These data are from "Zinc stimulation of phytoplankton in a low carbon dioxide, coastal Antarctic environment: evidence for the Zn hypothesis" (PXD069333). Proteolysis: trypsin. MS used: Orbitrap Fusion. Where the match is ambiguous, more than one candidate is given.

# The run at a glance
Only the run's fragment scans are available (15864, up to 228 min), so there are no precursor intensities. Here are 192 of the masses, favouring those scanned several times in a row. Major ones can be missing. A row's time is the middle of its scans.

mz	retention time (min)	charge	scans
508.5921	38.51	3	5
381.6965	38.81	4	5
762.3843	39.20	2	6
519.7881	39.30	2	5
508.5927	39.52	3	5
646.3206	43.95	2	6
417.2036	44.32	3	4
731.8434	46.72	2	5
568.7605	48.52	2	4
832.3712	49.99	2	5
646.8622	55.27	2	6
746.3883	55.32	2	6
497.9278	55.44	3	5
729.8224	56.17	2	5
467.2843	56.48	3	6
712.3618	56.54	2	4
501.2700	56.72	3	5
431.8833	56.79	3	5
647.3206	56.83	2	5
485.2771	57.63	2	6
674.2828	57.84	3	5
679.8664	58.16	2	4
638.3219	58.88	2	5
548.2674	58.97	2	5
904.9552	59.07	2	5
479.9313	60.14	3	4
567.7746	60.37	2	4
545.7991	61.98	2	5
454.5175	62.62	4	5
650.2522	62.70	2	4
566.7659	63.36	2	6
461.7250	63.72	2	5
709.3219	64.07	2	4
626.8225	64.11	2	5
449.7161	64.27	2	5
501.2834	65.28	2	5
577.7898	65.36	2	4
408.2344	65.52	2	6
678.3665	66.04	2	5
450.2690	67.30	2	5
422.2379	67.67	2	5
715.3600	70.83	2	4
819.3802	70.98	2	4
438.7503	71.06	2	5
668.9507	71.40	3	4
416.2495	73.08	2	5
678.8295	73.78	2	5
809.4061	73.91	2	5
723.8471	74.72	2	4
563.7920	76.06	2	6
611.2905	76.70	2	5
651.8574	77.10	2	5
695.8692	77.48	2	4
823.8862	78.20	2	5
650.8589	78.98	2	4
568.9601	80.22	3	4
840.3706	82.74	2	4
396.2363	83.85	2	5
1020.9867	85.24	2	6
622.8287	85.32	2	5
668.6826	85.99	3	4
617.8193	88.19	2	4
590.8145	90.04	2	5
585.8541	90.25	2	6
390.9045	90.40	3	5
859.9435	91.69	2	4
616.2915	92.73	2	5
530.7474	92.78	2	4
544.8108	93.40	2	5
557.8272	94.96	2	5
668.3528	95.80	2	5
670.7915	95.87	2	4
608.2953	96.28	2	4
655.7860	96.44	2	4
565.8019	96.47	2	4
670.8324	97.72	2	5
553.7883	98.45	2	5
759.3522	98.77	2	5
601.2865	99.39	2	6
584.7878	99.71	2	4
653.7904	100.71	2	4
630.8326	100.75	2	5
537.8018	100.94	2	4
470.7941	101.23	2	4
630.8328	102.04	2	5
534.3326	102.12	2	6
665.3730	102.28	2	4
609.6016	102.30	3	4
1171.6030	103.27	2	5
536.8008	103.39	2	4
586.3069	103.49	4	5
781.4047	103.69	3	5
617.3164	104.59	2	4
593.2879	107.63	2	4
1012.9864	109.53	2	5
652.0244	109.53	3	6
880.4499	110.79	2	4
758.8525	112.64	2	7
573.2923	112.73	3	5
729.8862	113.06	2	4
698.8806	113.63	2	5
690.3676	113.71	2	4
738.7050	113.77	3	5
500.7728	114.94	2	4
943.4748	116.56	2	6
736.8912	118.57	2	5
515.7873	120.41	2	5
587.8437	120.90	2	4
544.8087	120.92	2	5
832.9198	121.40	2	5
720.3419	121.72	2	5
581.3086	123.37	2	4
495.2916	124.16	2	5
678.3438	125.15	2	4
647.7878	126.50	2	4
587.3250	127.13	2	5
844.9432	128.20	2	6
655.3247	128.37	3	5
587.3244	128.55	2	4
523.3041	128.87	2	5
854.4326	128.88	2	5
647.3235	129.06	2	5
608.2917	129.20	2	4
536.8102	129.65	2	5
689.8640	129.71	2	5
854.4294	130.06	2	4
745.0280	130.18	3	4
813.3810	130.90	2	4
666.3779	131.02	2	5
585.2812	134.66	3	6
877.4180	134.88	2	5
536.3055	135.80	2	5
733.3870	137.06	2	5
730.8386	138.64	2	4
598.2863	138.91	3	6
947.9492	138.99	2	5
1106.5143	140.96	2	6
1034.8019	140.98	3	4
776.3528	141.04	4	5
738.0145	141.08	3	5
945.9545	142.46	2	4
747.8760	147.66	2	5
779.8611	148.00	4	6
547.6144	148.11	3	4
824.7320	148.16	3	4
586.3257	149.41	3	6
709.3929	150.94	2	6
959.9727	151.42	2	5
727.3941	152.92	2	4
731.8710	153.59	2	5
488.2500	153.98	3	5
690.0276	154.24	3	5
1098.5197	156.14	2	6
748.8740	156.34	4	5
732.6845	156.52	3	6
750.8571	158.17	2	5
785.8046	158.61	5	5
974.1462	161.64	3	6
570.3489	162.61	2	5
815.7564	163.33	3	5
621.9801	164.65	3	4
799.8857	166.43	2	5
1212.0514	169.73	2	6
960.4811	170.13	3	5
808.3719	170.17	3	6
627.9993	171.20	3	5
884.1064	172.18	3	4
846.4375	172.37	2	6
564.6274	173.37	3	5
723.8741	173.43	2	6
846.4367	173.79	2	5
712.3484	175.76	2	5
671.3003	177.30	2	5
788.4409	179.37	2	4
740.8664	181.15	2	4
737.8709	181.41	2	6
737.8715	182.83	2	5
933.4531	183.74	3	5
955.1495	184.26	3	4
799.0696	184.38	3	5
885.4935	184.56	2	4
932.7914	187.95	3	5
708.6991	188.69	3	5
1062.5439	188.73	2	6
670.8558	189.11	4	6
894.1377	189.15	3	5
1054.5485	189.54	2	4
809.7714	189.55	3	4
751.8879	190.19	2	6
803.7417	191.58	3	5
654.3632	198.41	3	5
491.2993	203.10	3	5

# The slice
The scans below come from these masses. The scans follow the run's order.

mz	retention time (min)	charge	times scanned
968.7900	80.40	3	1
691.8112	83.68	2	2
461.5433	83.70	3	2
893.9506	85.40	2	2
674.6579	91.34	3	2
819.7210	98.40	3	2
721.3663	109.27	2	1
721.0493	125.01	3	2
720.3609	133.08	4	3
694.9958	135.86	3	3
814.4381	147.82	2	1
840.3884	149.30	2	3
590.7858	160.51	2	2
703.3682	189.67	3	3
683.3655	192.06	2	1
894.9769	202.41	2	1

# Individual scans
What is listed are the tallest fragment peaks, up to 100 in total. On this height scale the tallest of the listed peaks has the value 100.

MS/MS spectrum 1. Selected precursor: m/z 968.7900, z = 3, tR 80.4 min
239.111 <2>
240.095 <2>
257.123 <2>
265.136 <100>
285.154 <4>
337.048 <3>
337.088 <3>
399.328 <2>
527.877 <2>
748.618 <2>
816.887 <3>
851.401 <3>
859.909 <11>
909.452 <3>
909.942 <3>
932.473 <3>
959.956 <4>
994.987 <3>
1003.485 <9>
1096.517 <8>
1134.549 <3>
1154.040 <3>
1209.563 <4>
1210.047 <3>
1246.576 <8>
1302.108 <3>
Match: GVQQGQDWSTVSFSNRPQSAASSSHQK
Reliability: highly likely, 90%
Annotated peaks: 285.154 [b3]; 851.401 [y16-NH3^2+]; 859.909 [y16^2+]; 909.452 [y17^2+]; 959.956 [y18^2+]; 994.987 [y19-NH3^2+]; 1003.485 [y19^2+]; 1096.517 [y20^2+]; 1154.040 [y21^2+]; 1209.563 [y22-NH3^2+]; 1246.576 [y23^2+]; 1302.108 [y24-NH3^2+]

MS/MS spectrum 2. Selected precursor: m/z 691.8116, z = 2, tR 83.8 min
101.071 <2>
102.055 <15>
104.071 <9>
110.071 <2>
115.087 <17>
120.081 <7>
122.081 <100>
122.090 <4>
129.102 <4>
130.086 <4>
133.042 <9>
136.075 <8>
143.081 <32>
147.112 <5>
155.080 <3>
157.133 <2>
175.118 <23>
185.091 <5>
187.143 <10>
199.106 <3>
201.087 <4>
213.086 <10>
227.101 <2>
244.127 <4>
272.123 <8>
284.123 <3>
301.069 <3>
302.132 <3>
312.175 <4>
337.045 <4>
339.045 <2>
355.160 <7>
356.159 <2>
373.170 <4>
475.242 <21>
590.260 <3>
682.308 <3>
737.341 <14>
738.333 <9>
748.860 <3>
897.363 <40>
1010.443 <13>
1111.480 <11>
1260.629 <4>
Match: AAETLC[+57.0215]FDYHR
Reliability: almost certain, 99%
Annotated peaks: 102.055 [imm(E)]; 110.071 [imm(H)]; 115.087 [a2]; 120.081 [imm(F)]; 133.042 [imm(C(cam))]; 136.075 [imm(Y)]; 143.081 [b2]; 175.118 [y1]; 201.087 [int(AE)]; 244.127 [a3]; 272.123 [b3]; 284.123 [int(AET-H2O)]; 302.132 [int(AET)]; 312.175 [y2]; 355.160 [b4-H2O]; 373.170 [b4]; 475.242 [y3]; 590.260 [y4]; 737.341 [y5]; 897.363 [y6]; 1010.443 [y7]; 1111.480 [y8]

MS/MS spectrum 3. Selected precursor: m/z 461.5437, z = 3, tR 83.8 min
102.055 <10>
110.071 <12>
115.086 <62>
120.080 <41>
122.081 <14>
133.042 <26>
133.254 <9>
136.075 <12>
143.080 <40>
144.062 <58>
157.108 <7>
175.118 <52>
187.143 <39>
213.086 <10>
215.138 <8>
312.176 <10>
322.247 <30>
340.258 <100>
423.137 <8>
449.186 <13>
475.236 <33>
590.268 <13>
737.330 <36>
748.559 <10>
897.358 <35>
The same neutral mass as scan 2, at another charge and at about the same time. Shared peaks include scan 2's b2, y1, y2, y3, y4, y5 and y6.
Match: AAETLC[+57.0215]FDYHR
Reliability: almost certain, 99%
Annotated peaks: 102.055 [imm(E)]; 110.071 [imm(H)]; 115.086 [a2]; 120.080 [imm(F)]; 133.042 [imm(C(cam))]; 136.075 [imm(Y)]; 143.080 [b2]; 157.108 [y1-H2O]; 175.118 [y1]; 187.143 [int(TL-CO)]; 215.138 [int(TL)]; 312.176 [y2]; 449.186 [y6^2+]; 475.236 [y3]; 590.268 [y4]; 737.330 [y5]; 897.358 [y6]

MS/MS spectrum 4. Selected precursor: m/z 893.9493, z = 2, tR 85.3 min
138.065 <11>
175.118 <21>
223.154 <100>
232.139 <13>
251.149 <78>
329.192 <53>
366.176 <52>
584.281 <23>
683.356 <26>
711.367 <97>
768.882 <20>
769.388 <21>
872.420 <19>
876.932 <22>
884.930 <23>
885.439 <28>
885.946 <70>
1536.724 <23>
Match: HIDFALSSPYGGGRPGR
Reliability: highly likely, 90%
Annotated peaks: 175.118 [y1]; 223.154 [a2]; 232.139 [y2]; 251.149 [b2]; 329.192 [y3]; 366.176 [b3]; 584.281 [b5]; 711.367 [y14^2+]; 768.882 [y15^2+]; 769.388 [y15^2+ isotope]; 885.439 [prec-NH3^2+]

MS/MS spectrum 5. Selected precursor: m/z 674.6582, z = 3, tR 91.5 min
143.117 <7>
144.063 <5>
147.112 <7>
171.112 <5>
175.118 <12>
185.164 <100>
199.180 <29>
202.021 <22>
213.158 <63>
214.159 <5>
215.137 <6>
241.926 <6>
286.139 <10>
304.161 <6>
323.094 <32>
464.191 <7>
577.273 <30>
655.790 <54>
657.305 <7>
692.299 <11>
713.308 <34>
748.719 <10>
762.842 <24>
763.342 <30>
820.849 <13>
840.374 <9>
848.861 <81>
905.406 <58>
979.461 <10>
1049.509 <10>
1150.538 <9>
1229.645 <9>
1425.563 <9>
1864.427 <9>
Match: VLIGDVDC[+57.0215]TASGK[+14.0157]DLC[+57.0215]ER
Reliability: more likely than not, 75%
Alternatives: VLIGDVDC[+57.0215]TASGKD[+14.0157]LC[+57.0215]ER (less likely, 10%)
The doubt is over which residue is modified.
Annotated peaks under the best match: 143.117 [int(IG-CO)]; 171.112 [int(IG)]; 175.118 [y1]; 185.164 [a2]; 213.158 [b2]; 286.139 [int(IGD)]; 304.161 [y2]; 464.191 [y3]; 577.273 [y4]; 655.790 [y11^2+]; 692.299 [y5]; 713.308 [y12^2+]; 762.842 [y13^2+]; 763.342 [y13^2+ isotope]; 848.861 [y15^2+]; 905.406 [y16^2+]; 1049.509 [y9]; 1150.538 [y10]

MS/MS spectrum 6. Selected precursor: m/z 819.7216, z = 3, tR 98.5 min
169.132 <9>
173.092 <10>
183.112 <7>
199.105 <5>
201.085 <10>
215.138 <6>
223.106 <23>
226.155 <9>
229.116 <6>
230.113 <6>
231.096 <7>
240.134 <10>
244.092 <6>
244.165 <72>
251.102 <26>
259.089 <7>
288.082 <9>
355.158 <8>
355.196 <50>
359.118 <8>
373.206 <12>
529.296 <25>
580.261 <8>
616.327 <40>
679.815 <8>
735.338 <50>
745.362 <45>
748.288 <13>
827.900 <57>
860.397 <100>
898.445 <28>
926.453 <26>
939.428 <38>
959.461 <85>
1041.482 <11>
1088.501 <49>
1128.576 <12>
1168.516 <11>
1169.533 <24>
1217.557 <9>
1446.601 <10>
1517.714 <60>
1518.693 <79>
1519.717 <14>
Match: AEKPTIEEIDDGAEVDESGVEPK
Reliability: almost certain, 99%
Annotated peaks: 173.092 [a2]; 199.105 [int(PT)]; 201.085 [b2]; 215.138 [int(TI)]; 226.155 [y2-H2O]; 229.116 [int(ID)]; 231.096 [int(EE-CO)]; 244.092 [int(DGA)]; 244.165 [y2]; 259.089 [int(EE)]; 288.082 [int(DDG)]; 355.196 [y3-H2O]; 359.118 [int(DDGA)]; 373.206 [y3]; 529.296 [y5]; 616.327 [y6]; 745.362 [y7]; 860.397 [y8]; 898.445 [b8]; 959.461 [y9]; 1088.501 [y10]; 1446.601 [y14]

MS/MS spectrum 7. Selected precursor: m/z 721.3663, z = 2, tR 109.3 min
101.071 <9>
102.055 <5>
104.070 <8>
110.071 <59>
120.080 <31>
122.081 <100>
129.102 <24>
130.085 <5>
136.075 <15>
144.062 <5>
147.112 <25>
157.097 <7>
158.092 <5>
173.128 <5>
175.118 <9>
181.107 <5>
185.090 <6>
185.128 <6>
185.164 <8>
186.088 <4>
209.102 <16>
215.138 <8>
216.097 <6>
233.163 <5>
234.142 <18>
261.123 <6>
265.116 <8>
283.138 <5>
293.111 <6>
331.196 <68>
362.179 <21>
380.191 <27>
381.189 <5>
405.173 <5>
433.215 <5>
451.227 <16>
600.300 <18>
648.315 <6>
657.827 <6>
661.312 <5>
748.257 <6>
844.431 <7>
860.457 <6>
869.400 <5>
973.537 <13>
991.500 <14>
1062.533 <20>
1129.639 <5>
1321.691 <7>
Match: ELHAFGEVLDPSK
Reliability: almost certain, 99%
Annotated peaks: 102.055 [a1]; 110.071 [imm(H)]; 120.080 [imm(F)]; 129.102 [y1-H2O]; 130.085 [y1-NH3]; 147.112 [y1]; 157.097 [int(PS-CO)]; 181.107 [int(HA-CO)]; 185.090 [int(PS)]; 209.102 [int(HA)]; 215.138 [a2]; 234.142 [y2]; 331.196 [y3]; 362.179 [b3-H2O]; 380.191 [b3]; 405.173 [int(AFGE)]; 433.215 [b4-H2O]; 451.227 [b4]; 600.300 [y11^2+]; 648.315 [b12^2+]; 844.431 [y8]; 991.500 [y9]; 1062.533 [y10]

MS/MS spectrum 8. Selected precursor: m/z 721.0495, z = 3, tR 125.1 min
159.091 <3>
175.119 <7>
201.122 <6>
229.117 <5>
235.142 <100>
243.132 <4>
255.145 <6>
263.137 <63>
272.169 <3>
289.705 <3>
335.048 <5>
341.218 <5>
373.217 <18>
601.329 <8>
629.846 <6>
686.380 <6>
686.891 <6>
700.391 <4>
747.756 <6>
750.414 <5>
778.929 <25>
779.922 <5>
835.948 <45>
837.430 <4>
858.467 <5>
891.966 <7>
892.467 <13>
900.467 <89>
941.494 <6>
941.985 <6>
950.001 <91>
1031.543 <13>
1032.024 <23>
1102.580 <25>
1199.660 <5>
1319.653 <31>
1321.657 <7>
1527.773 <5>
Match: unknown

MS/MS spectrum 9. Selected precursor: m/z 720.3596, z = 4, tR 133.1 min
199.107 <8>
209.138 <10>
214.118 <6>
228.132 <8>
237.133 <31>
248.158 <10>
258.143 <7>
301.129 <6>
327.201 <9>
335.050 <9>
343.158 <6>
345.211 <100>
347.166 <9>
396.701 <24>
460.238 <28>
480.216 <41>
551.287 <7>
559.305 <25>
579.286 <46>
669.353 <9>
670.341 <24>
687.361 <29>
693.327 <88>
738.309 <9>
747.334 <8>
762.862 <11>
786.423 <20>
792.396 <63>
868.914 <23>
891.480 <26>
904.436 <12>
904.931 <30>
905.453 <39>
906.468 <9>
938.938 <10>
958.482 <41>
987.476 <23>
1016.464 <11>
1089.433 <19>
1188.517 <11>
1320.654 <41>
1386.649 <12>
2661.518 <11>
Match: HVENVNVLVSTYHDEALGDVQVDPTK
Reliability: almost certain, 99%
Annotated peaks: 199.107 [int(PT)]; 209.138 [a2]; 214.118 [int(NV)]; 228.132 [int(VQ)]; 237.133 [b2]; 248.158 [y2]; 301.129 [int(YH)]; 327.201 [y3-H2O]; 343.158 [int(VEN)]; 345.211 [y3]; 347.166 [b6^2+]; 396.701 [b7^2+]; 460.238 [y4]; 480.216 [b4]; 551.287 [a5]; 559.305 [y5]; 579.286 [b5]; 669.353 [y6-H2O]; 670.341 [y6-NH3]; 687.361 [y6]; 693.327 [b6]; 786.423 [y7]; 792.396 [b7]; 868.914 [b15^2+]; 904.436 [b16^2+]; 958.482 [y9]; 987.476 [y18^2+]; 1386.649 [y13]

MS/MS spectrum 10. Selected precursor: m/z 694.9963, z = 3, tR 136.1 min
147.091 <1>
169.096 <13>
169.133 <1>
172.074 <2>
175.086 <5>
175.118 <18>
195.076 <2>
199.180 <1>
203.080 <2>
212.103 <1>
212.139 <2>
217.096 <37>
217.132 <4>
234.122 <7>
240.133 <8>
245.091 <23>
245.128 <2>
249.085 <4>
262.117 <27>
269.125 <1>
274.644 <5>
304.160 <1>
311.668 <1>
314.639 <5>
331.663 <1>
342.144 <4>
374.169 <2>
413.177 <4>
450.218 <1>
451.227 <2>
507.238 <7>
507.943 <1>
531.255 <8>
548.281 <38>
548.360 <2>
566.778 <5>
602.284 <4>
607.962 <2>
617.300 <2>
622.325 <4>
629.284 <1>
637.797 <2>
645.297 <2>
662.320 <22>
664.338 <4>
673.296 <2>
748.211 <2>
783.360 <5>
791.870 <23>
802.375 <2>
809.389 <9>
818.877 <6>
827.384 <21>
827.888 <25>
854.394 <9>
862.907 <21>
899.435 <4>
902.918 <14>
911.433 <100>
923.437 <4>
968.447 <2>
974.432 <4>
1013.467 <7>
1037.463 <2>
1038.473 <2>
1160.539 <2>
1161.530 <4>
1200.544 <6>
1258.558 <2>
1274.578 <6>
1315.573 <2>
Match: FNPAAPR[+14.0157]DYNNFNPFER
Reliability: about even, 60%
Alternatives: FNPAAPRD[+14.0157]YNNFNPFER (less likely, 25%)
The doubt is over which residue is modified.
Annotated peaks under the best match: 169.096 [int(PA)]; 175.118 [y1]; 212.103 [int(NP)]; 217.132 [int(PF-CO)]; 234.122 [a2]; 240.133 [int(PAA)]; 245.091 [b2-NH3]; 245.128 [int(PF)]; 262.117 [b2]; 274.644 [y4^2+]; 304.160 [y2]; 331.663 [y5^2+]; 342.144 [b3-NH3]; 374.169 [int(PFE)]; 413.177 [b4-NH3]; 451.227 [y3]; 531.255 [y4-NH3]; 548.281 [y4]; 607.962 [y15^3+]; 622.325 [int(PAAPR[+14.0157]D)]; 629.284 [b11-NH3^2+]; 637.797 [b11^2+]; 645.297 [y5-NH3]; 662.320 [y5]; 783.360 [y12-NH3^2+]; 791.870 [y12^2+]; 809.389 [y6]; 818.877 [y13-NH3^2+]; 827.384 [y13^2+]; 827.888 [y13^2+ isotope]; 854.394 [y14-NH3^2+]; 862.907 [y14^2+]; 902.918 [y15-NH3^2+]; 911.433 [y15^2+]; 923.437 [y7]; 968.447 [y16^2+]; 1037.463 [y8]; 1038.473 [y8 isotope]; 1160.539 [b10]; 1200.544 [y9]; 1274.578 [b11]; 1315.573 [y10]

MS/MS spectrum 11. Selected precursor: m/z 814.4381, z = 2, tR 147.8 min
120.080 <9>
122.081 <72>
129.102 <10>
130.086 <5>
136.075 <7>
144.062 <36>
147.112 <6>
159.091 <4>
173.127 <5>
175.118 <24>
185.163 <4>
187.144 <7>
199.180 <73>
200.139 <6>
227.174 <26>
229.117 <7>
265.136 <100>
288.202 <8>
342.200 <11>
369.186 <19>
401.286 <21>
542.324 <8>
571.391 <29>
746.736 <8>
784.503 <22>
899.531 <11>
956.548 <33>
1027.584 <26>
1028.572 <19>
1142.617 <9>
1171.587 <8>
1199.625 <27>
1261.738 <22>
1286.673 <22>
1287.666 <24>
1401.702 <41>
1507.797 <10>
Match: LLDSGDAGDNVGLLLR
Reliability: almost certain, 99%
Annotated peaks: 175.118 [y1]; 199.180 [a2]; 227.174 [b2]; 229.117 [int(LD)]; 288.202 [y2]; 342.200 [b3]; 401.286 [y3]; 571.391 [y5]; 784.503 [y7]; 899.531 [y8]; 956.548 [y9]; 1027.584 [y10]; 1142.617 [y11]; 1199.625 [y12]; 1286.673 [y13]; 1287.666 [y13 isotope]; 1401.702 [y14]

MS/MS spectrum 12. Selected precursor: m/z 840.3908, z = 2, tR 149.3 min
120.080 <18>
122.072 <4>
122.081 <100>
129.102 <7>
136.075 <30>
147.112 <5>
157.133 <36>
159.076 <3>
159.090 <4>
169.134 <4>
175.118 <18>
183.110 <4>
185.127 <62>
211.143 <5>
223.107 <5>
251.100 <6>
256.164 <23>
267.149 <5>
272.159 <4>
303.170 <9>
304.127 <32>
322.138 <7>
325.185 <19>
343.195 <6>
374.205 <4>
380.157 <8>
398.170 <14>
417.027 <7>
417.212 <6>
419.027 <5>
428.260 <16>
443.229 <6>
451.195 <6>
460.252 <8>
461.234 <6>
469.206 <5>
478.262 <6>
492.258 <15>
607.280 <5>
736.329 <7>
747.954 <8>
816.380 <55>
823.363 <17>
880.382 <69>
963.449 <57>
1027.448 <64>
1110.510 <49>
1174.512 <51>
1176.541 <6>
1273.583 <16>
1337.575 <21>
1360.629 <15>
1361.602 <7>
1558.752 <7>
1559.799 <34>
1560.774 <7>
Match: ALASYFFGSEDAM[+15.9949]VR
Reliability: almost certain, 99%
Annotated peaks: 120.080 [imm(F)]; 136.075 [imm(Y)]; 157.133 [a2]; 159.076 [int(AS)]; 175.118 [y1]; 185.127 [b2]; 223.107 [int(SY-CO)]; 251.100 [int(SY)]; 256.164 [b3]; 272.159 [int(LAS)]; 304.127 [int(ASY-H2O)]; 322.138 [int(ASY)]; 325.185 [b4-H2O]; 343.195 [b4]; 380.157 [int(SYF-H2O)]; 398.170 [int(SYF)]; 428.260 [y4-CH4SO]; 469.206 [int(ASYF)]; 492.258 [y4]; 607.280 [y5]; 736.329 [y6]; 816.380 [y8-CH4SO]; 823.363 [y7]; 880.382 [y8]; 963.449 [y9-CH4SO]; 1027.448 [y9]; 1110.510 [y10-CH4SO]; 1174.512 [y10]; 1273.583 [y11-CH4SO]; 1337.575 [y11]

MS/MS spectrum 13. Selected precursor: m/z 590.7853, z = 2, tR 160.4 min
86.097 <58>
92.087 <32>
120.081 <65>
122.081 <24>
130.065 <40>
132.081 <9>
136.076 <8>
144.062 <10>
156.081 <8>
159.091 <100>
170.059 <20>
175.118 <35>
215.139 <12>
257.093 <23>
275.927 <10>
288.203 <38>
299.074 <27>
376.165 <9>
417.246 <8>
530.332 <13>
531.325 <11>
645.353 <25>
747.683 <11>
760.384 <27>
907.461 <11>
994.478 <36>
Match: WSFDDIEIR
Reliability: almost certain, 99%
Annotated peaks: 86.097 [imm(L/I)]; 120.081 [imm(F)]; 159.091 [imm(W)]; 175.118 [y1]; 288.203 [y2]; 417.246 [y3]; 530.332 [y4]; 645.353 [y5]; 760.384 [y6]; 907.461 [y7]; 994.478 [y8]

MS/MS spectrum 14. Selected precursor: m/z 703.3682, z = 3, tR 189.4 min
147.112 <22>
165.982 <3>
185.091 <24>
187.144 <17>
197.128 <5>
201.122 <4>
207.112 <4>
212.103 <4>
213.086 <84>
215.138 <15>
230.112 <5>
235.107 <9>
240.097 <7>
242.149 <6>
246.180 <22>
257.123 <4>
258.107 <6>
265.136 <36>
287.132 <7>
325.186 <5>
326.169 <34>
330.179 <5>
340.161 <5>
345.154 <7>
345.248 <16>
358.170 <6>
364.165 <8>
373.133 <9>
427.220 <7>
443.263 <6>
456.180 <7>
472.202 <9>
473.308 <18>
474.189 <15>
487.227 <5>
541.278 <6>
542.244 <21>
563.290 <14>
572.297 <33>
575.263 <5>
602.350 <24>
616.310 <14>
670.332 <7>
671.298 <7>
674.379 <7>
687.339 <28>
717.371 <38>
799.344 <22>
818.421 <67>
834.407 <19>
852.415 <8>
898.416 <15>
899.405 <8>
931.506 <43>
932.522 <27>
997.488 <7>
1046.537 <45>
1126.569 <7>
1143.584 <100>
Match: LTQGAFSFLPDLTDEQVVK
Reliability: more likely than not, 75%
Annotated peaks: 147.112 [y1]; 185.091 [int(PD-CO)]; 187.144 [a2]; 197.128 [b2-H2O]; 207.112 [int(FS-CO)]; 212.103 [int(TQ-H2O)]; 213.086 [int(PD)]; 215.138 [b2]; 230.112 [int(TQ)]; 235.107 [int(FS)]; 240.097 [int(EQ-H2O)]; 246.180 [y2]; 257.123 [int(QGA)]; 258.107 [int(EQ)]; 287.132 [int(TQG)]; 325.186 [b3-H2O]; 326.169 [b3-NH3]; 345.248 [y3]; 358.170 [int(TQGA)]; 373.133 [int(DEQ)]; 427.220 [int(PDLT)]; 472.202 [int(DEQV)]; 473.308 [y4]; 542.244 [int(PDLTD)]; 563.290 [y10-H2O^2+]; 572.297 [y10^2+]; 602.350 [y5]; 687.339 [b7-H2O]; 717.371 [y6]; 818.421 [y7]; 834.407 [b8-H2O]; 852.415 [b8]; 931.506 [y8]; 1046.537 [y9]; 1126.569 [y10-NH3]; 1143.584 [y10]

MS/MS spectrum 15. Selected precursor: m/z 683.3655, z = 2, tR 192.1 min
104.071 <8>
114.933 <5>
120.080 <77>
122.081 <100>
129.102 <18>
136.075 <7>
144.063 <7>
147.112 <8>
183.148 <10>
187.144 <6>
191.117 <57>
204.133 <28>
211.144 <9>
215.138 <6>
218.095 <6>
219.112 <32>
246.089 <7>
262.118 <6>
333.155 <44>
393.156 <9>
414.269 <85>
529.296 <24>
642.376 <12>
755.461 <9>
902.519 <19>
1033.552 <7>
Match: AFNMFILDPIGK
Reliability: almost certain, 99%
Annotated peaks: 120.080 [imm(F)]; 129.102 [y1-H2O]; 147.112 [y1]; 183.148 [int(PI-CO)]; 191.117 [a2]; 204.133 [y2]; 211.144 [int(PI)]; 218.095 [int(NM-CO)]; 219.112 [b2]; 246.089 [int(NM)]; 262.118 [int(FN)]; 333.155 [b3]; 393.156 [int(FNM)]; 414.269 [y4]; 529.296 [y5]; 642.376 [y6]; 755.461 [y7]; 902.519 [y8]

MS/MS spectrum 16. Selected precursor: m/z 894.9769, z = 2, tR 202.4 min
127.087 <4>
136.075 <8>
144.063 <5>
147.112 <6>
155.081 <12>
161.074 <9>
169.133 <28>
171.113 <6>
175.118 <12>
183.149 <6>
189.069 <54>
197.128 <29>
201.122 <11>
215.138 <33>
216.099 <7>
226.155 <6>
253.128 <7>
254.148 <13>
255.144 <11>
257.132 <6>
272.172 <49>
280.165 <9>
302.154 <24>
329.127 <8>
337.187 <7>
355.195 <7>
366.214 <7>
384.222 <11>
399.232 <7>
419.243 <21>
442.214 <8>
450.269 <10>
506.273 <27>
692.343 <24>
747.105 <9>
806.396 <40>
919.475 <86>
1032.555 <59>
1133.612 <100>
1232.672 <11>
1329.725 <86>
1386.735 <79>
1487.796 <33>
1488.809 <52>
Match: GMLTGPVTILNWSFPR
Reliability: almost certain, 99%
Annotated peaks: 127.087 [int(GP-CO)]; 155.081 [int(GP)]; 161.074 [a2]; 169.133 [int(PV-CO)]; 175.118 [y1]; 189.069 [b2]; 197.128 [int(PV)]; 201.122 [int(VT)]; 215.138 [int(LT)]; 254.148 [int(GPV)]; 255.144 [y2-NH3]; 272.172 [y2]; 302.154 [b3]; 355.195 [int(TGPV)]; 419.243 [y3]; 442.214 [b5-H2O]; 506.273 [y4]; 692.343 [y5]; 806.396 [y6]; 919.475 [y7]; 1032.555 [y8]; 1133.612 [y9]; 1232.672 [y10]; 1329.725 [y11]; 1386.735 [y12]; 1487.796 [y13]; 1488.809 [y13 isotope]

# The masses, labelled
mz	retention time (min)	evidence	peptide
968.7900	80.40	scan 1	GVQQGQDWSTVSFSNRPQSAASSSHQK
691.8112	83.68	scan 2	AAETLC[+57.0215]FDYHR
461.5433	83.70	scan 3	AAETLC[+57.0215]FDYHR
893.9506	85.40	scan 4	HIDFALSSPYGGGRPGR
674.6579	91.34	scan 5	VLIGDVDC[+57.0215]TASGK[+14.0157]DLC[+57.0215]ER (site uncertain)
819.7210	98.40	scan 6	AEKPTIEEIDDGAEVDESGVEPK
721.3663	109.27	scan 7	ELHAFGEVLDPSK
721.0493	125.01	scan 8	unassigned
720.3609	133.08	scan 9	HVENVNVLVSTYHDEALGDVQVDPTK
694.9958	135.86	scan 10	FNPAAPR[+14.0157]DYNNFNPFER (site uncertain)
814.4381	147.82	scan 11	LLDSGDAGDNVGLLLR
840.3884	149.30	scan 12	ALASYFFGSEDAM[+15.9949]VR
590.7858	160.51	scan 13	WSFDDIEIR
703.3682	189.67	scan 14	LTQGAFSFLPDLTDEQVVK (uncertain)
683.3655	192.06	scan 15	AFNMFILDPIGK
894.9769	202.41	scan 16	GMLTGPVTILNWSFPR